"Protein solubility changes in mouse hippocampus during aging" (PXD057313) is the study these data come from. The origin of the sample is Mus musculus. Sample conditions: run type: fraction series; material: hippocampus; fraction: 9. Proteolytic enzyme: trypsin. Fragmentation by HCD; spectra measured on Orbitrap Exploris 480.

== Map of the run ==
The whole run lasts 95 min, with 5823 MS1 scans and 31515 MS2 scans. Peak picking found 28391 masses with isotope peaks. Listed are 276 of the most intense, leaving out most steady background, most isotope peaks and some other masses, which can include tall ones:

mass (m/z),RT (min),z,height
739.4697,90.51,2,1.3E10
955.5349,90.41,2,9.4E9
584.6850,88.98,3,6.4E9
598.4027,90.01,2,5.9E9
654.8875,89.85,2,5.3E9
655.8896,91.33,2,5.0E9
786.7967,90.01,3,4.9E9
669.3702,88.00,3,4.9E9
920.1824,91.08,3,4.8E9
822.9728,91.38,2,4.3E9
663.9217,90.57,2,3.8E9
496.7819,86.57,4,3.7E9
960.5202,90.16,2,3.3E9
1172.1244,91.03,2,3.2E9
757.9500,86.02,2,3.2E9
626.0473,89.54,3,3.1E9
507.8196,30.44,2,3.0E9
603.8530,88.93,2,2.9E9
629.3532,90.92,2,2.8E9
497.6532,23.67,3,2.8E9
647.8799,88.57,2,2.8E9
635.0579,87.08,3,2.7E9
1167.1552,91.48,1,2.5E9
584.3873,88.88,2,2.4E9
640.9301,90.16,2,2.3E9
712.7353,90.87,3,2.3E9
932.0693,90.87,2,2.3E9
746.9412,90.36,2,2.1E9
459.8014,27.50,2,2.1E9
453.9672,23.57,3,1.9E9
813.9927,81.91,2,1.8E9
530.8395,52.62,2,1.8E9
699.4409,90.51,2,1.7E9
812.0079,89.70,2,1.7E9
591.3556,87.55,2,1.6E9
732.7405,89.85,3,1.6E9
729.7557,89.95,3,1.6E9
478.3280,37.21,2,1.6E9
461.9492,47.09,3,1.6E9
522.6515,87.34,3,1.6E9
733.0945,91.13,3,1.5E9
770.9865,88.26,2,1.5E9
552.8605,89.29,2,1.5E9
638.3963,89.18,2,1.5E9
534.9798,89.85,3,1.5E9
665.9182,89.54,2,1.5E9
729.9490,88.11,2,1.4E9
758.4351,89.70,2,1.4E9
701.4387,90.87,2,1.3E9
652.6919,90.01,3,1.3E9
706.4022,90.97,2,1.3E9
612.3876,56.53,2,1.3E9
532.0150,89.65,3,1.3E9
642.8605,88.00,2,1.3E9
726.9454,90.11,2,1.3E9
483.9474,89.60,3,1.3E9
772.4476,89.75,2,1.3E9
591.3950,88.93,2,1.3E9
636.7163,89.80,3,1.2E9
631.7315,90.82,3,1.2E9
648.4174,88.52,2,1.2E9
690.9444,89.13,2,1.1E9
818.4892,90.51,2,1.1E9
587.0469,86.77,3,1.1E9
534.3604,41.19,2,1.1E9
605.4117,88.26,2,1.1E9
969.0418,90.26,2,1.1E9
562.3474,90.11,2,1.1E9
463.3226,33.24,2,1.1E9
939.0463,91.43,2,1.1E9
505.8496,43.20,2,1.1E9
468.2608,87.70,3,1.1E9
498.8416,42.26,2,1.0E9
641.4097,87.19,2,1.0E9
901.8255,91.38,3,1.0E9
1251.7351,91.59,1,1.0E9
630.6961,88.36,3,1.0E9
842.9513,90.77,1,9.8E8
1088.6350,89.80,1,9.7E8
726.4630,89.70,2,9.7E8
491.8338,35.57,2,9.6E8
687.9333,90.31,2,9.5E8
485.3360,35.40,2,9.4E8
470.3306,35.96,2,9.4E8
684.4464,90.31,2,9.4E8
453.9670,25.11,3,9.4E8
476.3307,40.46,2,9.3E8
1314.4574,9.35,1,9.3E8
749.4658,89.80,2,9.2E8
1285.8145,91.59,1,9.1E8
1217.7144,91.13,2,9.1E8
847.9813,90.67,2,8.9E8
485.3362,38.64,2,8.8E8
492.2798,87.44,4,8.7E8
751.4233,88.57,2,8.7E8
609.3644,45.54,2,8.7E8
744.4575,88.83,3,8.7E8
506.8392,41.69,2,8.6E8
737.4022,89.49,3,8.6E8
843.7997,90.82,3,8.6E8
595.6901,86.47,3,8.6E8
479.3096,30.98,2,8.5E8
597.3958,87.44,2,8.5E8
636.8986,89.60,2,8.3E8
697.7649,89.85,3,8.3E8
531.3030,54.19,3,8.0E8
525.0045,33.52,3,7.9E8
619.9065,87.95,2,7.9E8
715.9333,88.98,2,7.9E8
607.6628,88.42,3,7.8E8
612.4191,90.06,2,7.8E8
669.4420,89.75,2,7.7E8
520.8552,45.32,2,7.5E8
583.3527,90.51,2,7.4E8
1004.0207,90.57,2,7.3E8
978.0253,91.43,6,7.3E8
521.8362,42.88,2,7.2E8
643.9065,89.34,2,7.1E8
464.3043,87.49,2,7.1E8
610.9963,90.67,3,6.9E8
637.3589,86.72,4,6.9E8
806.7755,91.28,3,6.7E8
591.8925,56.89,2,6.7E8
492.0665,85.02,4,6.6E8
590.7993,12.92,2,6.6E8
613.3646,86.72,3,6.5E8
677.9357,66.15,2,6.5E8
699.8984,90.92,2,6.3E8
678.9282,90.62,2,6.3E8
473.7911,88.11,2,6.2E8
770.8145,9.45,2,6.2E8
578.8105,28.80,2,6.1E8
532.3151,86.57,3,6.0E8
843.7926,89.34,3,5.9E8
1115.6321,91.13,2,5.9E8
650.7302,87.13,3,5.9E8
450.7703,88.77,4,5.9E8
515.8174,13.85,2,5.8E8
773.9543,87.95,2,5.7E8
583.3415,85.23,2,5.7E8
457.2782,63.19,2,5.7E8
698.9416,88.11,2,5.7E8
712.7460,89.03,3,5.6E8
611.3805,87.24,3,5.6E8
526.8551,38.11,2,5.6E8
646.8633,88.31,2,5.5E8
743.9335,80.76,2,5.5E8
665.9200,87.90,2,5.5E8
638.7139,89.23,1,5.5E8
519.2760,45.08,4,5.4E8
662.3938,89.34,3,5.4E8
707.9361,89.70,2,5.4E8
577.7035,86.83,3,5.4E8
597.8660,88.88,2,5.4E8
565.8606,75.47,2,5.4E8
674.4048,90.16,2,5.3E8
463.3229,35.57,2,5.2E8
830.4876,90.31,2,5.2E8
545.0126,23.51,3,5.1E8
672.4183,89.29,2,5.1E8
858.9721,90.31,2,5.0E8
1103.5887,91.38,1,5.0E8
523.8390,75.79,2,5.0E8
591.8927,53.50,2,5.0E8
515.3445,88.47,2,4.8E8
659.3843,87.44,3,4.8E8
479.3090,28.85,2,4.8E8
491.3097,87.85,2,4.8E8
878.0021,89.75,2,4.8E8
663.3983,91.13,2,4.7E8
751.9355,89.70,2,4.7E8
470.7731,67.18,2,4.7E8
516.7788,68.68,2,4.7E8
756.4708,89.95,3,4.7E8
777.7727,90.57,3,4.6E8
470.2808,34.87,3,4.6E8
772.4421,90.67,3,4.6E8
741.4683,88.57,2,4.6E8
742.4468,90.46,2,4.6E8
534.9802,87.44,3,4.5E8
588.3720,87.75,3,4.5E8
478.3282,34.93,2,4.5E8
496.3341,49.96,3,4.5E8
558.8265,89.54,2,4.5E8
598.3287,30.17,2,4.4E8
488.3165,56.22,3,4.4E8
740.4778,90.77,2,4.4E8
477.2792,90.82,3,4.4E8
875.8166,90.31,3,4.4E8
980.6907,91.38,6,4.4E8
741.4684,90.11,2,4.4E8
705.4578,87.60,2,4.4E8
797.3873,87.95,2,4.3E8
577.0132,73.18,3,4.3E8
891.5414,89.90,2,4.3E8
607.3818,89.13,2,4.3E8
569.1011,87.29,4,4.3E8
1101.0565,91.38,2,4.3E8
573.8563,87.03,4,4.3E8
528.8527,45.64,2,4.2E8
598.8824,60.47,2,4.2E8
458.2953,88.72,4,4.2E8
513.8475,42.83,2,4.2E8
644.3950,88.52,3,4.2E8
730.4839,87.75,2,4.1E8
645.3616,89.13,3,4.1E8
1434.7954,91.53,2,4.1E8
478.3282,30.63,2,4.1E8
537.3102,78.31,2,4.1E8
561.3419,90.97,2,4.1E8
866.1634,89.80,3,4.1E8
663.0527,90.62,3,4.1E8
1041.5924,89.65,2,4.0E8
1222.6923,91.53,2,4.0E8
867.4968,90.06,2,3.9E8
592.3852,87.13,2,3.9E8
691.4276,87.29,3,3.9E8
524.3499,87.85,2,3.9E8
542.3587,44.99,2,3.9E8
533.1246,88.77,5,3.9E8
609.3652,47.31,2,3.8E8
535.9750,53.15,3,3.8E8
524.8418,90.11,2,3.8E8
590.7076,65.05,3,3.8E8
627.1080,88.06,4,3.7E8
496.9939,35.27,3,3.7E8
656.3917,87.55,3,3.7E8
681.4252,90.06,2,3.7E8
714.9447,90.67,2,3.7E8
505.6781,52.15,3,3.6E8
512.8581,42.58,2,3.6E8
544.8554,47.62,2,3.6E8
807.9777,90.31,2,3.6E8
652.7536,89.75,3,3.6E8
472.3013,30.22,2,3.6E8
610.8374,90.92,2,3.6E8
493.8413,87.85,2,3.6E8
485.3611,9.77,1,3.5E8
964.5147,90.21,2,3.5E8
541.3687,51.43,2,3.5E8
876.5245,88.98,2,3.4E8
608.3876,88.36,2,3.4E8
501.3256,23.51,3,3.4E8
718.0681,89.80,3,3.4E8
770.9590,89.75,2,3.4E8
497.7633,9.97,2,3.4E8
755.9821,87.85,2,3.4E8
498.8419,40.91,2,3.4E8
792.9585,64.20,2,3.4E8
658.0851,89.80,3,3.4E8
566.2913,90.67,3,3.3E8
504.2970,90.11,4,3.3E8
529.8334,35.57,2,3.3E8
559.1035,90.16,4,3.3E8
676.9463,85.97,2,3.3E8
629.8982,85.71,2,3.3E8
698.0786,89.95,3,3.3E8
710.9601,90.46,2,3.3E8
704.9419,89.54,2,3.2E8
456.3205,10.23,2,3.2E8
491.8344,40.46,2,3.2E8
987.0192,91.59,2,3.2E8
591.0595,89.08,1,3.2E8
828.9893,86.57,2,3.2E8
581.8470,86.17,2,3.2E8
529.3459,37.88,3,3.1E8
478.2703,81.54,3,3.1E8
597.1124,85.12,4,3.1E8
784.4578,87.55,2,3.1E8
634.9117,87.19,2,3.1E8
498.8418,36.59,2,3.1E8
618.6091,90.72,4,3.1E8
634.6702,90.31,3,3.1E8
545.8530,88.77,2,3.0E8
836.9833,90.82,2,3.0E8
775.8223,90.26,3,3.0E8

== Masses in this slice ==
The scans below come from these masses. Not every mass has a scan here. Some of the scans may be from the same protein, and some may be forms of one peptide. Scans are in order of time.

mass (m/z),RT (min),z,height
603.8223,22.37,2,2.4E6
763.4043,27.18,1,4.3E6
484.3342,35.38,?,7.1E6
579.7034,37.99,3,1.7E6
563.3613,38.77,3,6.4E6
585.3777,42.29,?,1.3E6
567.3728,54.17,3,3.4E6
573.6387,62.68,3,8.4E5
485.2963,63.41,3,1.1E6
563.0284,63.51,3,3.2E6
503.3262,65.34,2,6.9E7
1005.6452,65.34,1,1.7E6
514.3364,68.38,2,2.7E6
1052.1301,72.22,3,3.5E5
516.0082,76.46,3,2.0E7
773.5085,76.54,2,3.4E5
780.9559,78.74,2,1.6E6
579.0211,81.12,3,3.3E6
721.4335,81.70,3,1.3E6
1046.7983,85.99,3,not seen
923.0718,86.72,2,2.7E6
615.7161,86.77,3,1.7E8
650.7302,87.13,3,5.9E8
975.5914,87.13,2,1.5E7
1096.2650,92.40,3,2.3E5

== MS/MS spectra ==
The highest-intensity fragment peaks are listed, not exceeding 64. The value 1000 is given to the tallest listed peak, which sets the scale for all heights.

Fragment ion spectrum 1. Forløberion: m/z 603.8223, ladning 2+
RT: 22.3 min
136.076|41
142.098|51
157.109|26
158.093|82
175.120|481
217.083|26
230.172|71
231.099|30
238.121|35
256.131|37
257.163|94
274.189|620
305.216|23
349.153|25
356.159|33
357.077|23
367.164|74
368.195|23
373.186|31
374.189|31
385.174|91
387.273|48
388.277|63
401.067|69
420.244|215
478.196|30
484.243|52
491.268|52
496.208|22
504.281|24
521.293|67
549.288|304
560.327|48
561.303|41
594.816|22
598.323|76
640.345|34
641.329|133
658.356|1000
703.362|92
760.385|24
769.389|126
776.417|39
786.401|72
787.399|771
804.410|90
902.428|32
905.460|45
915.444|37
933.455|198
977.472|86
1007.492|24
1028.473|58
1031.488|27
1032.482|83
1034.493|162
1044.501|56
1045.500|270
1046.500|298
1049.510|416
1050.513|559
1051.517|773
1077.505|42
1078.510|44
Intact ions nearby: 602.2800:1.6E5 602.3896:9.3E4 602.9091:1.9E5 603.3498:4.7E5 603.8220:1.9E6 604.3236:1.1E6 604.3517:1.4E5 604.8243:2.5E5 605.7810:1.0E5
Peak labels:
| m/z | ion |
|---|---|
| 175.120 | y1 +R |
| 274.189 | y2 +V |
| 504.281 | y4 +TE |
| 561.303 | y5 +G |
| 658.356 | y6 +P |
| 787.399 | y7 +E |
| 420.244 | b1 +(+304.21)-D |
| 549.288 | b2 +E |
| 703.362 | b4 +PG |
| 804.410 | b5 +T |
| 933.455 | b6 +E |
| 157.109 | y1-H2O |
| 158.093 | y1-NH3 |
| 257.163 | y2-NH3 |
| 640.345 | y6-H2O |
| 641.329 | y6-NH3 |
| 769.389 | y7-H2O |
| 786.401 | b5-H2O |
| 915.444 | b6-H2O |
| 521.293 | a2 |
| 776.417 | a5 |
| 905.460 | a6 |
| 594.816 | precursor-H2O++ |
| 231.099 | internal TE |
| 238.121 | internal PGT-H2O |
| 256.131 | internal PGT |
| 385.174 | internal EPGT |
| 484.243 | internal PGTEV |
| 305.216 | tag ion |
Interpretation: (+304.21)-DEPGTEVR
Assignment confidence: 0.99

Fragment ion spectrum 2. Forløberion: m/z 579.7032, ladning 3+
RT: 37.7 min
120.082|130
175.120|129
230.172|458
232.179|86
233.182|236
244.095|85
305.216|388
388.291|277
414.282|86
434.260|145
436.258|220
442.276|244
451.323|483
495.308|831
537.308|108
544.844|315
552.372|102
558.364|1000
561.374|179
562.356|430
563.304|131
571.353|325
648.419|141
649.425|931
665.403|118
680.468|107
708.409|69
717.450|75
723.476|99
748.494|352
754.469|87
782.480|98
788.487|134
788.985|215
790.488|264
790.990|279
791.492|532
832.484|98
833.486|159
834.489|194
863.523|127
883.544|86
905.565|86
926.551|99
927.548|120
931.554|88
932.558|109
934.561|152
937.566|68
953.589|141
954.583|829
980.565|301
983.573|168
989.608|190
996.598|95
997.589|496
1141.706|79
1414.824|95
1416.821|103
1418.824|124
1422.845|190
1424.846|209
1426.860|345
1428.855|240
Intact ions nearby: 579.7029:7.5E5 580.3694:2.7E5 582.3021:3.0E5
Peak labels:
| m/z | ion |
|---|---|
| 451.323 | y1 +K(+304.21) |
| 552.372 | y2 +T |
| 649.425 | y3 +P |
| 748.494 | y4 +V |
| 863.523 | y5 +D |
| 648.419 | y6++ +K(+304.21) |
| 442.276 | b1 +(+304.21)-H |
| 989.608 | b3 +K(+304.21)D |
| 495.308 | b3++ |
| 544.844 | b4++ +V |
| 414.282 | a1 |
| 305.216 | tag ion |
Interpretation: (+304.21)-HK(+304.21)DVPTK(+304.21)
Assignment confidence: 0.99

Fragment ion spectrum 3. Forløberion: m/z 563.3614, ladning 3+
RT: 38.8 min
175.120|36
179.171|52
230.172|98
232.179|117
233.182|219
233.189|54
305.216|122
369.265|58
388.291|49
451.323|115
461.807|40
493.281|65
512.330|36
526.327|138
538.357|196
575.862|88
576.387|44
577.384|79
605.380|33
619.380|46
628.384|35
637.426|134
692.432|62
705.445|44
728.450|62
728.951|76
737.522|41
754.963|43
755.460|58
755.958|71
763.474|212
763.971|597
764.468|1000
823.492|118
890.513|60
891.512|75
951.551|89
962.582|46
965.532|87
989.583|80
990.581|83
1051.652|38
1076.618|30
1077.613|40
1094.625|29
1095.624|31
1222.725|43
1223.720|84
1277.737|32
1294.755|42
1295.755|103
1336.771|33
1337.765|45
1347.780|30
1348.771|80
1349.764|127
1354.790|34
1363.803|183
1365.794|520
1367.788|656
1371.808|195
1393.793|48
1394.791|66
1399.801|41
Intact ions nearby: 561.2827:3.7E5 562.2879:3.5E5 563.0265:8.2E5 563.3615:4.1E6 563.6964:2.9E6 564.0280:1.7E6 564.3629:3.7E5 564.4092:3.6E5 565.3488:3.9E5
Peak labels:
| m/z | ion |
|---|---|
| 451.323 | y1 +K(+304.21) |
| 538.357 | y2 +S |
| 637.426 | y3 +V |
| 823.492 | y5 +GE |
| 951.551 | y6 +Q |
| 737.522 | b1 +(+304.21)-K(+304.21) |
| 369.265 | b1++ |
| 461.807 | b3++ +QG |
| 1051.652 | b4 +E |
| 526.327 | b4++ |
| 575.862 | b5++ +V |
| 619.380 | b6++ +S |
| 305.216 | tag ion |
Interpretation: (+304.21)-K(+304.21)QGEVSK(+304.21)
Assignment confidence: 0.99

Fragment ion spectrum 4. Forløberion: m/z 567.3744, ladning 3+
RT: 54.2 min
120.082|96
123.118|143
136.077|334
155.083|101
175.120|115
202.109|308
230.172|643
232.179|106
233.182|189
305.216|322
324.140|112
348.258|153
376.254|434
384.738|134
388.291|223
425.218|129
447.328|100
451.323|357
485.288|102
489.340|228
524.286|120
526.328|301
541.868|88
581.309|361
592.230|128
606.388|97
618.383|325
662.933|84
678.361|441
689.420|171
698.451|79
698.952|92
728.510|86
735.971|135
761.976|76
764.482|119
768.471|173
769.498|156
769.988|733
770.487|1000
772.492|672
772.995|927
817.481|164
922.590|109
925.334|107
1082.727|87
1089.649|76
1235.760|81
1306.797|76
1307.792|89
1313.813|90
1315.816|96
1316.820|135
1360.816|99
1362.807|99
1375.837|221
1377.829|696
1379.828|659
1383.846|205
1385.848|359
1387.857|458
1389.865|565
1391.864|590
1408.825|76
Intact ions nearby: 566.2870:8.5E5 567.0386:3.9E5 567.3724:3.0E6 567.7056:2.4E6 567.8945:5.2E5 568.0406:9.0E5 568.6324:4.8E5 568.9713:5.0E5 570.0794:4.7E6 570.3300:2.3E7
Peak labels:
| m/z | ion |
|---|---|
| 451.323 | y1 +K(+304.21) |
| 1082.727 | y4 +AQK(+304.21) |
| 541.868 | y4++ |
| 606.388 | y5++ +E |
| 662.933 | y6++ +I |
| 376.254 | b1 +(+304.21)-A |
| 489.340 | b2 +I |
| 618.383 | b3 +E |
| 689.420 | b4 +A |
| 817.481 | b5 +Q |
| 348.258 | a1 |
| 305.216 | tag ion |
Interpretation: (+304.21)-AIEAQK(+304.21)K(+304.21)
Assignment confidence: 0.70
Close rivals: (+304.21)-ALEAQK(+304.21)K(+304.21), 0.15
Mass alone cannot separate the I and L versions.

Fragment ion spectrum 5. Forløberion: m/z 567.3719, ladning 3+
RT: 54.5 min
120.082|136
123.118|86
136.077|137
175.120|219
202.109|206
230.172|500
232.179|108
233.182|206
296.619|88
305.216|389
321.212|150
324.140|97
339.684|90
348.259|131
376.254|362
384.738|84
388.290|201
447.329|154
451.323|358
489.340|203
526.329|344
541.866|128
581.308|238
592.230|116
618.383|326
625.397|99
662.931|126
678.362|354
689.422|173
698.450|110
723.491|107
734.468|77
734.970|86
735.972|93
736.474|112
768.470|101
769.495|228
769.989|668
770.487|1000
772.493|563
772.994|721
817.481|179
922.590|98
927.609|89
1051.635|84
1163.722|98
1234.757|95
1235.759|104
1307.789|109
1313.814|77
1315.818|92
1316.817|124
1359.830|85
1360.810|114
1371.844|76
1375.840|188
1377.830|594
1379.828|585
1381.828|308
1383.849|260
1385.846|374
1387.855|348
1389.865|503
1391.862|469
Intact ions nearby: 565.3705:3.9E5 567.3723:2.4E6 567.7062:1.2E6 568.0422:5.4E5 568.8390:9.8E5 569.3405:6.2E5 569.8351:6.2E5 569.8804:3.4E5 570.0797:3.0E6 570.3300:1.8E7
Peak labels:
| m/z | ion |
|---|---|
| 451.323 | y1 +K(+304.21) |
| 541.866 | y4++ +AQK(+304.21) |
| 662.931 | y6++ +IE |
| 376.254 | b1 +(+304.21)-A |
| 489.340 | b2 +I |
| 618.383 | b3 +E |
| 689.422 | b4 +A |
| 817.481 | b5 +Q |
| 625.397 | b6++ +K(+304.21) |
| 348.259 | a1 |
| 305.216 | tag ion |
Interpretation: (+304.21)-AIEAQK(+304.21)K(+304.21)
Assignment confidence: 0.70
Close rivals: (+304.21)-ALEAQK(+304.21)K(+304.21), 0.15
Mass alone cannot separate the I and L versions.

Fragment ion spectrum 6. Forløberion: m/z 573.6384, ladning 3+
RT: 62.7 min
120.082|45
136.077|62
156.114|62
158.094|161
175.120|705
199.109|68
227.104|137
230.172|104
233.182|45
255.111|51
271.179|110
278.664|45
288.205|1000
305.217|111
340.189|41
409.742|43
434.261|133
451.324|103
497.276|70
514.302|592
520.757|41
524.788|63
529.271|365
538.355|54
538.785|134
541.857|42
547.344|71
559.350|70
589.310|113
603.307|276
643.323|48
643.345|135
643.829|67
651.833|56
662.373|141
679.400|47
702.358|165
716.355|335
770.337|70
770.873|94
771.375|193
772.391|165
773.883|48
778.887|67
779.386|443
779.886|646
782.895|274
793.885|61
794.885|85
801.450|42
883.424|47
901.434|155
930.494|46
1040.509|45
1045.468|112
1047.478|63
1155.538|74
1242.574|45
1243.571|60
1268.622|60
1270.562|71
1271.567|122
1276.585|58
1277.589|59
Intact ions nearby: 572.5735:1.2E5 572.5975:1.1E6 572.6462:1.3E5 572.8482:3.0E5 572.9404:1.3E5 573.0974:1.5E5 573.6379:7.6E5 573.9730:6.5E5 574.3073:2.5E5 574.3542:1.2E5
Peak labels:
| m/z | ion |
|---|---|
| 175.120 | y1 +R |
| 288.205 | y2 +L |
| 514.302 | y4 +PE |
| 643.345 | y5 +E |
| 772.391 | y6 +E |
| 901.434 | y7 +E |
| 529.271 | y8++ +R |
| 643.323 | y10++ +LD |
| 434.261 | b1 +(+304.21)-E |
| 547.344 | b2 +L |
| 662.373 | b3 +D |
| 409.742 | b4++ +R |
| 538.785 | b6++ +EE |
| 603.307 | b7++ +E |
| 651.833 | b8++ +P |
| 716.355 | b9++ +E |
| 158.094 | y1-NH3 |
| 271.179 | y2-NH3 |
| 497.276 | y4-NH3 |
| 883.424 | y7-H2O |
| 1040.509 | y8-NH3 |
| 520.757 | y8-NH3++ |
| 1155.538 | y9-NH3 |
| 1268.622 | y10-NH3 |
| 801.450 | b4-NH3 |
| 930.494 | b5-NH3 |
| 199.109 | internal EP-CO |
| 227.104 | internal EP |
| 340.189 | internal PEL |
| 305.217 | tag ion |
| 643.829 | y10++ isotope |
Interpretation: (+304.21)-ELDREEEPELR
Assignment confidence: 0.99

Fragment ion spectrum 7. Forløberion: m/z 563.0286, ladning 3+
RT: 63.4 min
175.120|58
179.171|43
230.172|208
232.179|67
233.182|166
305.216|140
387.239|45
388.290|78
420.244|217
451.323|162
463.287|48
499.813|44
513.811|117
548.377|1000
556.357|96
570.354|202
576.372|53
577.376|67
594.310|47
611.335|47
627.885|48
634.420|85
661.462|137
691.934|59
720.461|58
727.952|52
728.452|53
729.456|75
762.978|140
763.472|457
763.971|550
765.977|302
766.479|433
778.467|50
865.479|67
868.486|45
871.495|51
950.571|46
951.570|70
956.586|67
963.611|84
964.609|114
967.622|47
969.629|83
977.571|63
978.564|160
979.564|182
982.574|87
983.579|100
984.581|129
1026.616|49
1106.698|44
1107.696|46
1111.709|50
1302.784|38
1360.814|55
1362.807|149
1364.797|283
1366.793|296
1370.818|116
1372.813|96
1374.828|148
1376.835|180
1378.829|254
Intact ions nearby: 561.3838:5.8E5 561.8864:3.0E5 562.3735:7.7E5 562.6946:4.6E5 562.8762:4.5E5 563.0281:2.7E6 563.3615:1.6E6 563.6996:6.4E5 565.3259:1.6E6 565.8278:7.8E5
Peak labels:
| m/z | ion |
|---|---|
| 451.323 | y1 +K(+304.21) |
| 548.377 | y2 +P |
| 661.462 | y3 +L |
| 634.420 | y6++ +SSK(+304.21) |
| 420.244 | b1 +(+304.21)-D |
| 594.310 | b3 +SS |
| 1026.616 | b4 +K(+304.21) |
| 513.811 | b4++ |
| 570.354 | b5++ +L |
| 720.461 | internal SSK(+304.21)L |
| 305.216 | tag ion |
Interpretation: (+304.21)-DSSK(+304.21)LPK(+304.21)
Assignment confidence: 0.98

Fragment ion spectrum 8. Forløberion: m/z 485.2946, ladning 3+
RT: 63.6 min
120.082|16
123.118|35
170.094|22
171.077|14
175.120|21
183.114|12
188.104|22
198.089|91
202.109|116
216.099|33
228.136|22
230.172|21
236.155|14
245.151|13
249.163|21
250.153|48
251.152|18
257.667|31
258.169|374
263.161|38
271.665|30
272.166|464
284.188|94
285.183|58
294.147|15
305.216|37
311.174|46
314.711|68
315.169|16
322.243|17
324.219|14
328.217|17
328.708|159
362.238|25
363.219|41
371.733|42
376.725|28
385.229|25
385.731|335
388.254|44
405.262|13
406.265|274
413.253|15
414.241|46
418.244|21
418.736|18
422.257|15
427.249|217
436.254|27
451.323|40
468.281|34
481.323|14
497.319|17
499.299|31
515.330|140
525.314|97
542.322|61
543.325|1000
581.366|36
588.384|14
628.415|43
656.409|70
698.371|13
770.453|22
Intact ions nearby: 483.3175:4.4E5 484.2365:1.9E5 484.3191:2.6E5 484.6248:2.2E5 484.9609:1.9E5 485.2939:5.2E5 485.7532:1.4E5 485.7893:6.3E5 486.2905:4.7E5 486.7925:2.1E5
Peak labels:
| m/z | ion |
|---|---|
| 451.323 | y1 +K(+304.21) |
| 588.384 | y2 +H |
| 468.281 | b1 +(+304.21)-Y |
| 581.366 | b2 +L |
| 305.216 | tag ion |
Interpretation: (+304.21)-YLVGEHK(+304.21)
Assignment confidence: 0.40
Close rivals: another sequence or form, 0.60

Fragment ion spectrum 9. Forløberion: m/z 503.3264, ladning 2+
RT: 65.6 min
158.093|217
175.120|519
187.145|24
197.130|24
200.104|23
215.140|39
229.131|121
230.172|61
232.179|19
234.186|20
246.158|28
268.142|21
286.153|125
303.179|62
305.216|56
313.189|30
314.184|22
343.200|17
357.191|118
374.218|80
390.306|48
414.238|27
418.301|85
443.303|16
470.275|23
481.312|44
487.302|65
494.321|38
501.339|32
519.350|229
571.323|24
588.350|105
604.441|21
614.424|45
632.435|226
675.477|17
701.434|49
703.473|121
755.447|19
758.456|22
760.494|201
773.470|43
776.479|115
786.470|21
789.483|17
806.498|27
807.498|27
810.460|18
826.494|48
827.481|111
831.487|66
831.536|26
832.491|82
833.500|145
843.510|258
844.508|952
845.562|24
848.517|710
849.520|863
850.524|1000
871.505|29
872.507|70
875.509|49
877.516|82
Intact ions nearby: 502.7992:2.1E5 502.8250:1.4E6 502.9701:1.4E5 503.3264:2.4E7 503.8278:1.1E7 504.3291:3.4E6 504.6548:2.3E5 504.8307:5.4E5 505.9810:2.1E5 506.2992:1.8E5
Peak labels:
| m/z | ion |
|---|---|
| 175.120 | y1 +R |
| 246.158 | y2 +A |
| 303.179 | y3 +G |
| 374.218 | y4 +A |
| 487.302 | y5 +L |
| 588.350 | y6 +T |
| 418.301 | b1 +(+304.21)-L |
| 519.350 | b2 +T |
| 632.435 | b3 +L |
| 703.473 | b4 +A |
| 760.494 | b5 +G |
| 831.536 | b6 +A |
| 158.093 | y1-NH3 |
| 229.131 | y2-NH3 |
| 286.153 | y3-NH3 |
| 357.191 | y4-NH3 |
| 470.275 | y5-NH3 |
| 571.323 | y6-NH3 |
| 501.339 | b2-H2O |
| 614.424 | b3-H2O |
| 390.306 | a1 |
| 604.441 | a3 |
| 675.477 | a4 |
| 494.321 | precursor-H2O++ |
| 200.104 | internal AGA |
| 313.189 | internal LAGA |
| 343.200 | internal TLAG |
| 305.216 | tag ion |
Interpretation: (+304.21)-LTLAGAR
Assignment confidence: 0.99

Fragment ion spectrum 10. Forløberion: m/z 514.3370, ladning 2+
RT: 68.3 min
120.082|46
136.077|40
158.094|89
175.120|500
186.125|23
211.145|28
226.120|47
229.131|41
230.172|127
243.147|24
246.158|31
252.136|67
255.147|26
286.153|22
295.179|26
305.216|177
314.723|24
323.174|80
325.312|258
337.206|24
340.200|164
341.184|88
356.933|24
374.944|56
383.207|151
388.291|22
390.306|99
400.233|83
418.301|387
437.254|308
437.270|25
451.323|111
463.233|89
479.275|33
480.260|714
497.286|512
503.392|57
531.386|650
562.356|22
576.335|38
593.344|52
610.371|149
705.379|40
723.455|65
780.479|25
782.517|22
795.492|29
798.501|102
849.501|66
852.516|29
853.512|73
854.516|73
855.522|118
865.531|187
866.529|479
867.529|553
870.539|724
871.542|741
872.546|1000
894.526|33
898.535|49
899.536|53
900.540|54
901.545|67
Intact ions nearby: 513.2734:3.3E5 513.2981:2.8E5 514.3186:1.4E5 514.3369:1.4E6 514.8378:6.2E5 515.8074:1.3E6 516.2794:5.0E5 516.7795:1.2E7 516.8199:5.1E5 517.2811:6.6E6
Peak labels:
| m/z | ion |
|---|---|
| 175.120 | y1 +R |
| 246.158 | y2 +A |
| 400.233 | y4 +PG |
| 497.286 | y5 +P |
| 610.371 | y6 +L |
| 418.301 | b1 +(+304.21)-L |
| 531.386 | b2 +L |
| 782.517 | b5 +PPG |
| 158.094 | y1-NH3 |
| 229.131 | y2-NH3 |
| 286.153 | y3-NH3 |
| 383.207 | y4-NH3 |
| 480.260 | y5-NH3 |
| 593.344 | y6-NH3 |
| 390.306 | a1 |
| 503.392 | a2 |
| 226.120 | internal PGA |
| 252.136 | internal PPG |
| 323.174 | internal PPGA |
| 305.216 | tag ion |
Interpretation: (+304.21)-LLPPGAR
Assignment confidence: 0.95

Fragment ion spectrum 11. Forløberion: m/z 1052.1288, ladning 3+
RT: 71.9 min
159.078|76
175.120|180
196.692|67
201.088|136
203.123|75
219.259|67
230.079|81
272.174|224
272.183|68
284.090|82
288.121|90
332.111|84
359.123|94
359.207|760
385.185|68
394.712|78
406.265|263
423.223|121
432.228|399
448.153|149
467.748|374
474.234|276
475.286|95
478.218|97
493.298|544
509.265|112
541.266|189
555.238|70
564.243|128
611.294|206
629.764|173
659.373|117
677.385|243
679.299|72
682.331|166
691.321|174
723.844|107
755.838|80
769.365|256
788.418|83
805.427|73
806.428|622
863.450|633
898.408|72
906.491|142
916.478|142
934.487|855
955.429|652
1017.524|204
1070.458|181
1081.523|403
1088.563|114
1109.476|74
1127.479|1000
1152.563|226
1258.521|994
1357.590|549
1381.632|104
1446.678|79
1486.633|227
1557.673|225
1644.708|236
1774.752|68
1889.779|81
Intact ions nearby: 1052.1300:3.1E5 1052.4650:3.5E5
Peak labels:
| m/z | ion |
|---|---|
| 175.120 | y1 +R |
| 272.174 | y2 +P |
| 359.207 | y3 +S |
| 474.234 | y4 +D |
| 611.294 | y5 +H |
| 682.331 | y6 +A |
| 769.365 | y7 +S |
| 385.185 | y7++ |
| 898.408 | y8 +E |
| 955.429 | y9 +G |
| 478.218 | y9++ |
| 1070.458 | y10 +D |
| 1127.479 | y11 +G |
| 564.243 | y11++ |
| 1258.521 | y12 +M |
| 629.764 | y12++ |
| 1357.590 | y13 +V |
| 679.299 | y13++ |
| 1486.633 | y14 +E |
| 1557.673 | y15 +A |
| 1644.708 | y16 +S |
| 406.265 | b1 +(+304.21)-T |
| 493.298 | b2 +S |
| 677.385 | b4 +PS |
| 806.428 | b5 +E |
| 863.450 | b6 +G |
| 934.487 | b7 +A |
| 1081.523 | b8 +M(+15.99) |
| 1152.563 | b9 +A |
| 1381.632 | b11 +ND |
| 1109.476 | y11-H2O |
| 555.238 | y11-H2O++ |
| 475.286 | b2-H2O |
| 659.373 | b4-H2O |
| 788.418 | b5-H2O |
| 916.478 | b7-H2O |
| 1017.524 | b8-CH4SO |
| 1088.563 | b9-CH4SO |
| 1446.678 | b12-CH4SO |
| 906.491 | a7 |
| 159.078 | internal SA |
| 201.088 | internal AE |
| 230.079 | internal ND |
| 288.121 | internal ESA |
| 332.111 | internal DES |
| 359.123 | internal NDE |
| 448.153 | internal M(+15.99)AND |
Interpretation: (+304.21)-TSPSEGAM(+15.99)ANDESAEVMGDGESAHDSPR
Assignment confidence: 0.99

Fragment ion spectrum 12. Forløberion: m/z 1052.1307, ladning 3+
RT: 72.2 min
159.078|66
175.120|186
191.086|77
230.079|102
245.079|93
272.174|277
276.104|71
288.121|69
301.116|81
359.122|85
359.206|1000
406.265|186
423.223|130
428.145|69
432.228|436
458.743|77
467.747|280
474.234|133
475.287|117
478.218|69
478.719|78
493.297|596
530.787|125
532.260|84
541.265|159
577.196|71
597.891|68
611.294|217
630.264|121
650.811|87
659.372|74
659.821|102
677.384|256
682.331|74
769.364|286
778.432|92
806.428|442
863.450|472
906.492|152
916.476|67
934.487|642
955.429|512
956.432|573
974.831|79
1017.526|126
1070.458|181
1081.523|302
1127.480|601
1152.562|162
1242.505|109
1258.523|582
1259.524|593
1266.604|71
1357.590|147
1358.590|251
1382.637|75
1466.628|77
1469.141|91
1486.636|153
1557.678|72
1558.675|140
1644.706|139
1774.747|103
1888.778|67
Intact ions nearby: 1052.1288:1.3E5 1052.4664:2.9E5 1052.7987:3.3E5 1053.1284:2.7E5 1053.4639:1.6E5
Same precursor as scan 11 and at about the same time. Recurring here: scan 11's y9++, y10, y11, y12, y13, y14, y15 and y16.
Peak labels:
| m/z | ion |
|---|---|
| 175.120 | y1 +R |
| 272.174 | y2 +P |
| 359.206 | y3 +S |
| 474.234 | y4 +D |
| 611.294 | y5 +H |
| 682.331 | y6 +A |
| 769.364 | y7 +S |
| 955.429 | y9 +GE |
| 478.218 | y9++ |
| 1070.458 | y10 +D |
| 1127.480 | y11 +G |
| 1258.523 | y12 +M |
| 1357.590 | y13 +V |
| 1486.636 | y14 +E |
| 1557.678 | y15 +A |
| 1644.706 | y16 +S |
| 1888.778 | y18 +DE |
| 406.265 | b1 +(+304.21)-T |
| 493.297 | b2 +S |
| 677.384 | b4 +PS |
| 806.428 | b5 +E |
| 863.450 | b6 +G |
| 934.487 | b7 +A |
| 1081.523 | b8 +M(+15.99) |
| 1152.562 | b9 +A |
| 1266.604 | b10 +N |
| 475.287 | b2-H2O |
| 659.372 | b4-H2O |
| 916.476 | b7-H2O |
| 1017.526 | b8-CH4SO |
| 778.432 | a5 |
| 906.492 | a7 |
| 159.078 | internal SA |
| 230.079 | internal ND |
| 245.079 | internal DE |
| 276.104 | internal GAM(+15.99) |
| 288.121 | internal ESA |
| 301.116 | internal AND |
| 359.122 | internal NDE |
| 478.719 | y9++ isotope |
| 956.432 | y9 isotope |
| 1259.524 | y12 isotope |
Interpretation: (+304.21)-TSPSEGAM(+15.99)ANDESAEVMGDGESAHDSPR
Assignment confidence: 0.99

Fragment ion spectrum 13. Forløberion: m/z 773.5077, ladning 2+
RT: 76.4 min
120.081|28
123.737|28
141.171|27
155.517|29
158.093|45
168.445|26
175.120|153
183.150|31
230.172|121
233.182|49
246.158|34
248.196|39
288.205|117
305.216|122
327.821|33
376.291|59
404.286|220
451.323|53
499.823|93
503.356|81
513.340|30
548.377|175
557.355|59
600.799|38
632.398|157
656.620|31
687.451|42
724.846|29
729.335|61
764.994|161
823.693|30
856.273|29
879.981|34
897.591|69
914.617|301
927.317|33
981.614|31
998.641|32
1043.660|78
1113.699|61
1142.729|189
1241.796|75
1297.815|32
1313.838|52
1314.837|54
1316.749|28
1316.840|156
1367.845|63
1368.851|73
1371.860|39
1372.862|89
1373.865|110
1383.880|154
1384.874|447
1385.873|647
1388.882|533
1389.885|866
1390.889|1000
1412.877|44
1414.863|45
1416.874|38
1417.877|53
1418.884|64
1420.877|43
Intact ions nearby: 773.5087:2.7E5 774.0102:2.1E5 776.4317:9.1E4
Peak labels:
| m/z | ion |
|---|---|
| 451.323 | y1 +K(+304.21) |
| 548.377 | y2 +P |
| 914.617 | y5 +PIR |
| 1043.660 | y6 +E |
| 1142.729 | y7 +V |
| 404.286 | b1 +(+304.21)-V |
| 503.356 | b2 +V |
| 632.398 | b3 +E |
| 998.641 | b6 +PIR |
| 499.823 | b6++ |
| 687.451 | y3-NH3 |
| 897.591 | y5-NH3 |
| 981.614 | b6-NH3 |
| 376.291 | a1 |
| 764.994 | precursor-NH3++ |
| 305.216 | tag ion |
Interpretation: (+304.21)-VVEPIRPK(+304.21)
Assignment confidence: 0.95

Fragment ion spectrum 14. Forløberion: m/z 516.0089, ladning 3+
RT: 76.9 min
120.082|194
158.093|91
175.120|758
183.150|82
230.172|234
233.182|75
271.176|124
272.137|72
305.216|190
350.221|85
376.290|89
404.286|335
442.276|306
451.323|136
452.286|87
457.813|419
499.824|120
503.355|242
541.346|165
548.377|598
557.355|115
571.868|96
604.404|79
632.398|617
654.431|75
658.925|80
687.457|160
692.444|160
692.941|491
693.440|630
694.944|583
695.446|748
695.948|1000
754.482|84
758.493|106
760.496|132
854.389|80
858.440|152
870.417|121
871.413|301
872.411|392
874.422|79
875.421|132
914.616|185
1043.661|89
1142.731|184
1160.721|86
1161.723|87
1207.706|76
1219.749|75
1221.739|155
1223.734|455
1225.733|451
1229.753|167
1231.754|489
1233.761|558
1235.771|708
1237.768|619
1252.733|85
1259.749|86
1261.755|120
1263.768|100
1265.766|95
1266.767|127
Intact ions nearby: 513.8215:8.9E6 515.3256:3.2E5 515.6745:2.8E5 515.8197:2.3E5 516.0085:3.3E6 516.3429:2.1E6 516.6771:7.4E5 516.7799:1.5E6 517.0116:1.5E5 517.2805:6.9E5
Same neutral mass as scan 13, in a different charge state and at about the same time. The peaks in common include scan 13's b2, b3, b6++, y1, y2, y5, y6 and y7.
Peak labels:
| m/z | ion |
|---|---|
| 451.323 | y1 +K(+304.21) |
| 548.377 | y2 +P |
| 914.616 | y5 +PIR |
| 457.813 | y5++ |
| 1043.661 | y6 +E |
| 1142.731 | y7 +V |
| 571.868 | y7++ |
| 404.286 | b1 +(+304.21)-V |
| 503.355 | b2 +V |
| 632.398 | b3 +E |
| 499.824 | b6++ +PIR |
| 687.457 | y3-NH3 |
| 376.290 | a1 |
| 604.404 | a3 |
| 305.216 | tag ion |
Interpretation: (+304.21)-VVEPIRPK(+304.21)
Assignment confidence: 0.99

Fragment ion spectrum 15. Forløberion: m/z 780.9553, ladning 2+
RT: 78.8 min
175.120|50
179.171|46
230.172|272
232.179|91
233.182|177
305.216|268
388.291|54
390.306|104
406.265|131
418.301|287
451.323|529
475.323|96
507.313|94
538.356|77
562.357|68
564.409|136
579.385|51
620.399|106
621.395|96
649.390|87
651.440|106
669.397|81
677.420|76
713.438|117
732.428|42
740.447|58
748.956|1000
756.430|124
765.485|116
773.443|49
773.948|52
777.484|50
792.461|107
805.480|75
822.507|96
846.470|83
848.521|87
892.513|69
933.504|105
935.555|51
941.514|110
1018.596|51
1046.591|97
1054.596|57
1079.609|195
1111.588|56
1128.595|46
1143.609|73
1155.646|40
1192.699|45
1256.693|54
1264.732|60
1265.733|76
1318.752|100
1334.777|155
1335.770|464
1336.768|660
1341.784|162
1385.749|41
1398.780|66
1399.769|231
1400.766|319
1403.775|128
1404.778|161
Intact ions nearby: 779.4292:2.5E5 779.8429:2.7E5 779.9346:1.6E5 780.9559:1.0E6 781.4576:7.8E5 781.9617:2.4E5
Peak labels:
| m/z | ion |
|---|---|
| 451.323 | y1 +K(+304.21) |
| 538.356 | y2 +S |
| 669.397 | y3 +M |
| 756.430 | y4 +S |
| 941.514 | y6 +GQ |
| 1054.596 | y7 +L |
| 1155.646 | y8 +T |
| 406.265 | b1 +(+304.21)-T |
| 507.313 | b2 +T |
| 620.399 | b3 +L |
| 677.420 | b4 +G |
| 805.480 | b5 +Q |
| 892.513 | b6 +S |
| 777.484 | a5 |
| 305.216 | tag ion |
Interpretation: (+304.21)-TTLGQSMSK(+304.21)
Assignment confidence: 0.99

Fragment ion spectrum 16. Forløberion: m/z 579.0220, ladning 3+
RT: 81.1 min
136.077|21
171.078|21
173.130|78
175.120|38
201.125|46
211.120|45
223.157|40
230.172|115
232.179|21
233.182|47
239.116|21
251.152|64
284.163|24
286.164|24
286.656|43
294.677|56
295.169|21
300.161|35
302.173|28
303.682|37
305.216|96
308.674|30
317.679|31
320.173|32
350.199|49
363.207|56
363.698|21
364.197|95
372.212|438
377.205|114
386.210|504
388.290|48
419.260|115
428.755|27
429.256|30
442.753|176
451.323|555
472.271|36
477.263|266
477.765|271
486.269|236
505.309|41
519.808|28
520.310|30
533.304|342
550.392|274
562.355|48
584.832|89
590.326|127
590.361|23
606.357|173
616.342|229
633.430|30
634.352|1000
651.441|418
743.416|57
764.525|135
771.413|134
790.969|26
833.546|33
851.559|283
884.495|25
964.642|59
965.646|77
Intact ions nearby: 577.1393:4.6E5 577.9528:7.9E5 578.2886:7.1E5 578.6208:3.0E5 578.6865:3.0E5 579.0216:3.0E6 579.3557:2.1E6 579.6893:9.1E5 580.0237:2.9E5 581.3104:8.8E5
Peak labels:
| m/z | ion |
|---|---|
| 451.323 | y1 +K(+304.21) |
| 550.392 | y2 +V |
| 651.441 | y3 +T |
| 764.525 | y4 +I |
| 851.559 | y5 +S |
| 964.642 | y6 +L |
| 419.260 | b1 +(+304.21)-N |
| 533.304 | b2 +N |
| 634.352 | b3 +T |
| 771.413 | b4 +H |
| 386.210 | b4++ |
| 884.495 | b5 +L |
| 442.753 | b5++ |
| 486.269 | b6++ +S |
| 633.430 | y3-H2O |
| 833.546 | y5-H2O |
| 616.342 | b3-H2O |
| 377.205 | b4-H2O++ |
| 477.263 | b6-H2O++ |
| 505.309 | a2 |
| 606.357 | a3 |
| 743.416 | a4 |
| 173.130 | internal LS-CO |
| 201.125 | internal LS |
| 211.120 | internal TH-CO |
| 223.157 | internal HL-CO |
| 239.116 | internal TH |
| 251.152 | internal HL |
| 284.163 | internal SIT-H2O |
| 302.173 | internal SIT |
| 305.216 | tag ion |
| 477.765 | b6-H2O++ isotope |
Interpretation: (+304.21)-NNTHLSITVK(+304.21)
Assignment confidence: 0.99

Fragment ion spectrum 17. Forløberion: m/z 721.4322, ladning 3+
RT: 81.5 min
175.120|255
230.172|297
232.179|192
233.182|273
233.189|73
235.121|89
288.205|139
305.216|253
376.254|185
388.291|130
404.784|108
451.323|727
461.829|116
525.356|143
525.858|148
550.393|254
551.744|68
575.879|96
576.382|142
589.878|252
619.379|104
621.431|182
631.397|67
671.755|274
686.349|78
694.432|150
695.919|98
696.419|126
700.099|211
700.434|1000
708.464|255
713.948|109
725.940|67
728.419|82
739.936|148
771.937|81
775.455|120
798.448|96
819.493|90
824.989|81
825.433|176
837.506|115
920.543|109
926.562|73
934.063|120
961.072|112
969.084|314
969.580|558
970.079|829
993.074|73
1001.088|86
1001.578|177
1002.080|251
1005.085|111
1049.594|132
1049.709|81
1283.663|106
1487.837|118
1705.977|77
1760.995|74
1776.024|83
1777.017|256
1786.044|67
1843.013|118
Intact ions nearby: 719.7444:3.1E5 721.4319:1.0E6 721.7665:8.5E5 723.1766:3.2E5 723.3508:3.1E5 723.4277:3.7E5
Peak labels:
| m/z | ion |
|---|---|
| 451.323 | y1 +K(+304.21) |
| 550.393 | y2 +V |
| 621.431 | y3 +A |
| 708.464 | y4 +S |
| 837.506 | y5 +E |
| 376.254 | b1 +(+304.21)-A |
| 404.784 | b2++ +K(+304.21) |
| 1049.709 | b4 +LQ |
| 525.356 | b4++ |
| 589.878 | b5++ +E |
| 819.493 | y5-H2O |
| 920.543 | y6-CH4SO |
| 1049.594 | y7-CH4SO |
| 700.099 | precursor-CH4SO+++ |
| 305.216 | tag ion |
| 525.858 | b4++ isotope |
Interpretation: (+304.21)-AK(+304.21)LQEM(+15.99)ESAVK(+304.21)
Assignment confidence: 0.99

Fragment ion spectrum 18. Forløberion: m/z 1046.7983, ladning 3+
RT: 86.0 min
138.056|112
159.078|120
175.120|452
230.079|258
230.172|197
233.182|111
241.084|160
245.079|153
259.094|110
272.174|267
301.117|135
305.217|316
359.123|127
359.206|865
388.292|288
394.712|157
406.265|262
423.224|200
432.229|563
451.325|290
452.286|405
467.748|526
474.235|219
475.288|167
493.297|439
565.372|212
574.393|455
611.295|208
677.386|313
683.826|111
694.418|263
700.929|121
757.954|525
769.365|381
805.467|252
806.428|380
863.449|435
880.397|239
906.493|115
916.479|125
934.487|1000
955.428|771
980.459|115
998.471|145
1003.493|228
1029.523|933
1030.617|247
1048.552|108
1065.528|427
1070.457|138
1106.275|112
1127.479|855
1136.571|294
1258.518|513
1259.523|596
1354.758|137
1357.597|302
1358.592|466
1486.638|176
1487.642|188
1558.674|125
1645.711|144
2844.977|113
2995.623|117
Against scan 11, the neutral mass is about 15.99 Da lighter. The peaks in common include scan 11's y5, y7, y9, y10, y11, y12, y13 and y14. Moved by the same mass: scan 11's b8 to 1065.528, b9 to 1136.571.
Peak labels:
| m/z | ion |
|---|---|
| 175.120 | y1 +R |
| 272.174 | y2 +P |
| 359.206 | y3 +S |
| 474.235 | y4 +D |
| 611.295 | y5 +H |
| 769.365 | y7 +SA |
| 955.428 | y9 +GE |
| 1070.457 | y10 +D |
| 1127.479 | y11 +G |
| 1258.518 | y12 +M |
| 1357.597 | y13 +V |
| 1486.638 | y14 +E |
| 406.265 | b1 +(+304.21)-T |
| 493.297 | b2 +S |
| 677.386 | b4 +PS |
| 806.428 | b5 +E |
| 863.449 | b6 +G |
| 934.487 | b7 +A |
| 1065.528 | b8 +M |
| 1136.571 | b9 +A |
| 880.397 | y8-H2O |
| 475.288 | b2-H2O |
| 916.479 | b7-H2O |
| 906.493 | a7 |
| 159.078 | internal SA |
| 230.079 | internal ND |
| 245.079 | internal DE |
| 301.117 | internal AND |
| 359.123 | internal NDE |
| 305.217 | tag ion |
| 1259.523 | y12 isotope |
| 1358.592 | y13 isotope |
| 1487.642 | y14 isotope |
Interpretation: (+304.21)-TSPSEGAMANDESAEVMGDGESAHDSPR
Assignment confidence: 0.99

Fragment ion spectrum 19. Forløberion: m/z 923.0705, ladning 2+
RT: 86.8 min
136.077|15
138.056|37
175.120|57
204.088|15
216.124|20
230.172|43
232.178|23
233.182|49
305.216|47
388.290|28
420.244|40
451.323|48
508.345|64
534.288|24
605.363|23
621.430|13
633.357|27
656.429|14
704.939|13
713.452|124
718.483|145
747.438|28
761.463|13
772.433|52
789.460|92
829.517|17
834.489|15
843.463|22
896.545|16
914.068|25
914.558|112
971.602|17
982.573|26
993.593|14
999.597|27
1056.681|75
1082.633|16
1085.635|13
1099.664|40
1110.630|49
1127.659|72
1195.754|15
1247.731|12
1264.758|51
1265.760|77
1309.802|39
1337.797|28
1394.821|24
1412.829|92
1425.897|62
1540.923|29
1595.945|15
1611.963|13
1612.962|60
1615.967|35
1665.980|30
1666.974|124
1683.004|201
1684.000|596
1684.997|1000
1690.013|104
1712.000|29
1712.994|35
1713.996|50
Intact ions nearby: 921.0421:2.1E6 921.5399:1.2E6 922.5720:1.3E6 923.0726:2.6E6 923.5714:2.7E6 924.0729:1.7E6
Peak labels:
| m/z | ion |
|---|---|
| 451.323 | y1 +K(+304.21) |
| 508.345 | y2 +G |
| 621.430 | y3 +L |
| 718.483 | y4 +P |
| 1056.681 | y7 +PLQ |
| 656.429 | y9++ +VR |
| 1425.897 | y10 +N |
| 713.452 | y10++ |
| 420.244 | b1 +(+304.21)-D |
| 534.288 | b2 +N |
| 633.357 | b3 +V |
| 789.460 | b4 +R |
| 999.597 | b6 +PL |
| 1127.659 | b7 +Q |
| 1337.797 | b9 +PL |
| 1394.821 | b10 +G |
| 829.517 | y5-NH3 |
| 1195.754 | y8-NH3 |
| 704.939 | y10-NH3++ |
| 772.433 | b4-NH3 |
| 982.573 | b6-NH3 |
| 1110.630 | b7-NH3 |
| 605.363 | a3 |
| 761.463 | a4 |
| 971.602 | a6 |
| 1099.664 | a7 |
| 1309.802 | a9 |
| 914.068 | precursor-H2O++ |
| 914.558 | precursor-NH3++ |
| 305.216 | tag ion |
Interpretation: (+304.21)-DNVRPLQPLGK(+304.21)
Assignment confidence: 0.99

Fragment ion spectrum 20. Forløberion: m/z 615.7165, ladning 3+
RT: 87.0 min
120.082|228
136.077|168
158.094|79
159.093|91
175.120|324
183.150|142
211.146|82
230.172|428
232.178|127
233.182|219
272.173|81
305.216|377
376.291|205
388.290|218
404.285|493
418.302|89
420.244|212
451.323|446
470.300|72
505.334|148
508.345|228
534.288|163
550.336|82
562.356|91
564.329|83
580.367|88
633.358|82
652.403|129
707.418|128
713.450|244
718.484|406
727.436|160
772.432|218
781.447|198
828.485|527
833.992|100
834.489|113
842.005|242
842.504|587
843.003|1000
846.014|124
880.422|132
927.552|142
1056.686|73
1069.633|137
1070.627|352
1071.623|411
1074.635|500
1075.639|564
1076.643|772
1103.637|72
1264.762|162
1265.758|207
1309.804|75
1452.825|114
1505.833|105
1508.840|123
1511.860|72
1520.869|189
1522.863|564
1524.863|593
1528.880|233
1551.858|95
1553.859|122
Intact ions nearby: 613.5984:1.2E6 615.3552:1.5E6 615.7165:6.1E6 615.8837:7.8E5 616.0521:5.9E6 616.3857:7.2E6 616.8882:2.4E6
The same neutral mass as scan 19, in a different charge state and at about the same time. Recurring here: scan 19's b1, b2, b3, y1, y2, y4, y7 and y10++.
Peak labels:
| m/z | ion |
|---|---|
| 451.323 | y1 +K(+304.21) |
| 508.345 | y2 +G |
| 718.484 | y4 +PL |
| 1056.686 | y7 +PLQ |
| 713.450 | y10++ +NVR |
| 420.244 | b1 +(+304.21)-D |
| 534.288 | b2 +N |
| 633.358 | b3 +V |
| 564.329 | b7++ |
| 772.432 | b4-NH3 |
| 305.216 | tag ion |
Interpretation: (+304.21)-DNVRPLQPLGK(+304.21)
Assignment confidence: 0.90

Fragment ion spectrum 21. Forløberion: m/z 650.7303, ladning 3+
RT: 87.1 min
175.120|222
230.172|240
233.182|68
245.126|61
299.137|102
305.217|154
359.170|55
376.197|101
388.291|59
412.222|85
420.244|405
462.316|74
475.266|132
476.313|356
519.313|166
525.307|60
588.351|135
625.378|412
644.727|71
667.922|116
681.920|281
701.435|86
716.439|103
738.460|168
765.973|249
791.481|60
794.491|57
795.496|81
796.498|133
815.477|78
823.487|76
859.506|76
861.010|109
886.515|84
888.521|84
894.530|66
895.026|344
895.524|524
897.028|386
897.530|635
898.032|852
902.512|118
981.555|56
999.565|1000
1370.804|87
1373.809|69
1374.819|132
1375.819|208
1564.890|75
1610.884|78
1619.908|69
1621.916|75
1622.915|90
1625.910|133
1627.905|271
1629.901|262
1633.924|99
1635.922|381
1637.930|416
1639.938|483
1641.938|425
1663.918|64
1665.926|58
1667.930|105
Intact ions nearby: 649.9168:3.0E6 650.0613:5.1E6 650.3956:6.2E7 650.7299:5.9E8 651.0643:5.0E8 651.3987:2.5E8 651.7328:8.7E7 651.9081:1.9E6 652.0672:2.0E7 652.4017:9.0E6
Peak labels:
| m/z | ion |
|---|---|
| 175.120 | y1 +R |
| 376.197 | y3 +NS |
| 475.266 | y4 +V |
| 588.351 | y5 +L |
| 701.435 | y6 +I |
| 815.477 | y7 +N |
| 902.512 | y8 +S |
| 999.565 | y9 +P |
| 716.439 | y10++ +K(+304.21) |
| 765.973 | y11++ +V |
| 420.244 | b1 +(+304.21)-D |
| 519.313 | b2 +V |
| 476.313 | b3++ +K(+304.21) |
| 625.378 | b6++ +PSN |
| 681.920 | b7++ +I |
| 738.460 | b8++ +L |
| 245.126 | y2-NH3 |
| 359.170 | y3-NH3 |
| 981.555 | y9-H2O |
| 644.727 | precursor-H2O+++ |
| 299.137 | internal PSN |
| 412.222 | internal PSNI |
| 525.307 | internal PSNIL |
| 305.217 | tag ion |
Interpretation: (+304.21)-DVK(+304.21)PSNILVNSR
Assignment confidence: 0.99

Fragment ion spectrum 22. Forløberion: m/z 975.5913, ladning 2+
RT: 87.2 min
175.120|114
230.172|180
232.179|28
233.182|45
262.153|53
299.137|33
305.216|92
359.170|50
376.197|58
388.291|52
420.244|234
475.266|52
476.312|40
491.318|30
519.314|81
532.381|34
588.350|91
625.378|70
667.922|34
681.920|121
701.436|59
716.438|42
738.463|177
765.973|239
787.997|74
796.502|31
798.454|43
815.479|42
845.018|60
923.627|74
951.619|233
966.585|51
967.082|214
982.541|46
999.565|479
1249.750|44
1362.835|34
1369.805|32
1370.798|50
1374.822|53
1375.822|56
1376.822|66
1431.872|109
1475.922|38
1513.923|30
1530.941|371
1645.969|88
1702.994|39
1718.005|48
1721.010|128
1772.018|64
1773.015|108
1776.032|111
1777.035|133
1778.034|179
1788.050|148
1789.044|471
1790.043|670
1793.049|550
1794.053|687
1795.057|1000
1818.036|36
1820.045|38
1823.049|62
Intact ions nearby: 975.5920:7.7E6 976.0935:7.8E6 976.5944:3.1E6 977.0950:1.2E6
The same neutral mass as scan 21, at another charge and at about the same time. The peaks in common include scan 21's y3, y4, y5, y6, y7, y9, y10++ and y11++.
Peak labels:
| m/z | ion |
|---|---|
| 175.120 | y1 +R |
| 262.153 | y2 +S |
| 376.197 | y3 +N |
| 475.266 | y4 +V |
| 588.350 | y5 +L |
| 701.436 | y6 +I |
| 815.479 | y7 +N |
| 999.565 | y9 +PS |
| 1431.872 | y10 +K(+304.21) |
| 716.438 | y10++ |
| 1530.941 | y11 +V |
| 765.973 | y11++ |
| 420.244 | b1 +(+304.21)-D |
| 519.314 | b2 +V |
| 951.619 | b3 +K(+304.21) |
| 1249.750 | b6 +PSN |
| 625.378 | b6++ |
| 1362.835 | b7 +I |
| 681.920 | b7++ |
| 1475.922 | b8 +L |
| 738.463 | b8++ |
| 787.997 | b9++ +V |
| 845.018 | b10++ +N |
| 359.170 | y3-NH3 |
| 798.454 | y7-NH3 |
| 982.541 | y9-NH3 |
| 1513.923 | y11-NH3 |
| 491.318 | a2 |
| 923.627 | a3 |
| 966.585 | precursor-H2O++ |
| 967.082 | precursor-NH3++ |
| 299.137 | internal PSN |
| 532.381 | internal VK(+304.21) |
| 305.216 | tag ion |
Interpretation: (+304.21)-DVK(+304.21)PSNILVNSR
Assignment confidence: 0.99

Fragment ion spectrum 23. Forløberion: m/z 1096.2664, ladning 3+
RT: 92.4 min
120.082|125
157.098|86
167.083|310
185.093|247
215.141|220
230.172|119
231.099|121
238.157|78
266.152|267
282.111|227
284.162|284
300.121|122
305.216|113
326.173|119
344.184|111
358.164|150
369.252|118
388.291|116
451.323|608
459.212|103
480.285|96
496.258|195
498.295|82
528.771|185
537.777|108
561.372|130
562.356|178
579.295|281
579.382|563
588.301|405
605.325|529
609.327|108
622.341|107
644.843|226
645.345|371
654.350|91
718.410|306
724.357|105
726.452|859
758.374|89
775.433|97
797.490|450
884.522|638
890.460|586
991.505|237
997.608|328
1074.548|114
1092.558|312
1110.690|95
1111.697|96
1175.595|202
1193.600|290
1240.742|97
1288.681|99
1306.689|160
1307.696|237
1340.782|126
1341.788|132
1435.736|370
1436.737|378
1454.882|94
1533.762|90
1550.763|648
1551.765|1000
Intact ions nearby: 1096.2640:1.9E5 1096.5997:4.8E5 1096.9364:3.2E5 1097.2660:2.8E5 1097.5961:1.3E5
Peak labels:
| m/z | ion |
|---|---|
| 451.323 | y1 +K(+304.21) |
| 579.382 | y2 +Q |
| 726.452 | y3 +F |
| 797.490 | y4 +A |
| 884.522 | y5 +S |
| 997.608 | y6 +L |
| 1110.690 | y7 +I |
| 1340.782 | y9 +TE |
| 605.325 | b3 +(+304.21)-GQD |
| 718.410 | b4 +L |
| 775.433 | b5 +G |
| 890.460 | b6 +D |
| 991.505 | b7 +T |
| 1092.558 | b8 +T |
| 1193.600 | b9 +T |
| 1306.689 | b10 +L |
| 1435.736 | b11 +E |
| 1550.763 | b12 +D |
| 561.372 | y2-H2O |
| 562.356 | y2-NH3 |
| 588.301 | b3-NH3 |
| 1074.548 | b8-H2O |
| 1175.595 | b9-H2O |
| 1288.681 | b10-H2O |
| 157.098 | internal PS-CO |
| 167.083 | internal PS-H2O |
| 185.093 | internal PS |
| 215.141 | internal TL |
| 231.099 | internal TE |
| 266.152 | internal PSV-H2O |
| 282.111 | internal DPS-H2O |
| 284.162 | internal PSV |
| 300.121 | internal DPS |
| 326.173 | internal TLE-H2O |
| 344.184 | internal TLE |
| 358.164 | internal LED |
| 459.212 | internal TLED |
| 498.295 | internal PSVIT |
| 120.082 | imm. F |
| 305.216 | tag ion |
| 1111.697 | y7 isotope |
| 1307.696 | b10 isotope |
| 1341.788 | y9 isotope |
| 1436.737 | b11 isotope |
| 1551.765 | b12 isotope |
Interpretation: (+304.21)-GQDLGDTTTLEDPSVITEILSAFQK(+304.21)
Assignment confidence: 0.99

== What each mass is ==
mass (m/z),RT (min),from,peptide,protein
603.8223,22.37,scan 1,(+304.21)-DEPGTEVR,Acss1
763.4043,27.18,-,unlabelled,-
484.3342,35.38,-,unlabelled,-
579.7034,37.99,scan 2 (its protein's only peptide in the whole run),(+304.21)-HK(+304.21)DVPTK(+304.21),Phyhipl (rests on one peptide)
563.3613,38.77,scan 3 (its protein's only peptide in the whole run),(+304.21)-K(+304.21)QGEVSK(+304.21),Macroh2a1 (rests on one peptide)
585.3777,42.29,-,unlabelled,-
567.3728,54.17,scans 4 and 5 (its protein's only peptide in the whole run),(+304.21)-AIEAQK(+304.21)K(+304.21) (I or L uncertain),Camsap1 (or a close relative) (rests on one peptide)
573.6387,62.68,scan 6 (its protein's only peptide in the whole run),(+304.21)-ELDREEEPELR,Pcdhb17 (rests on one peptide)
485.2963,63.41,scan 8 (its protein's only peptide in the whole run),(+304.21)-YLVGEHK(+304.21) (only a guess),"Fem1aa, if the peptide is right (rests on one peptide)"
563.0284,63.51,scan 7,(+304.21)-DSSK(+304.21)LPK(+304.21),Cdc42ep4
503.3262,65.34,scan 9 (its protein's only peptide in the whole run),(+304.21)-LTLAGAR,Ncan (rests on one peptide)
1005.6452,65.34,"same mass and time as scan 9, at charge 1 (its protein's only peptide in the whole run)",(+304.21)-LTLAGAR,Ncan (rests on one peptide)
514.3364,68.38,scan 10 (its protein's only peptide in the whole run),(+304.21)-LLPPGAR,Cdkn2a (or a close relative) (rests on one peptide)
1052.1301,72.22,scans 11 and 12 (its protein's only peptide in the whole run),(+304.21)-TSPSEGAM(+15.99)ANDESAEVMGDGESAHDSPR,Gapvd1 (rests on one peptide)
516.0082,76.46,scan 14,(+304.21)-VVEPIRPK(+304.21),Ado
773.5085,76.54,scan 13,(+304.21)-VVEPIRPK(+304.21),Ado
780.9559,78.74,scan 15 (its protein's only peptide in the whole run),(+304.21)-TTLGQSMSK(+304.21),Kif1b (rests on one peptide)
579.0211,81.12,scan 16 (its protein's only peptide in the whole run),(+304.21)-NNTHLSITVK(+304.21),Rapgef2 (rests on one peptide)
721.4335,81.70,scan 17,(+304.21)-AK(+304.21)LQEM(+15.99)ESAVK(+304.21),Myh9
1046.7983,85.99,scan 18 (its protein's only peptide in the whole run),(+304.21)-TSPSEGAMANDESAEVMGDGESAHDSPR,Gapvd1 (rests on one peptide)
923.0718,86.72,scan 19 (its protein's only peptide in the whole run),(+304.21)-DNVRPLQPLGK(+304.21),Ca4 (rests on one peptide)
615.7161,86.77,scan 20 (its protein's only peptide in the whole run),(+304.21)-DNVRPLQPLGK(+304.21),Ca4 (rests on one peptide)
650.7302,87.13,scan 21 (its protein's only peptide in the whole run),(+304.21)-DVK(+304.21)PSNILVNSR,Map2k1 (or a close relative) (rests on one peptide)
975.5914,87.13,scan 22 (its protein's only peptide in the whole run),(+304.21)-DVK(+304.21)PSNILVNSR,Map2k1 (or a close relative) (rests on one peptide)
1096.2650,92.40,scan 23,(+304.21)-GQDLGDTTTLEDPSVITEILSAFQK(+304.21),Acss1

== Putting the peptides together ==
- Scans 1 and 23: 2 peptides of Acetyl-coenzyme A synthetase 2-like, mitochondrial (Acss1, Q99NB1). These scans cover residues 126-133 and 649-673 of its 682 residues.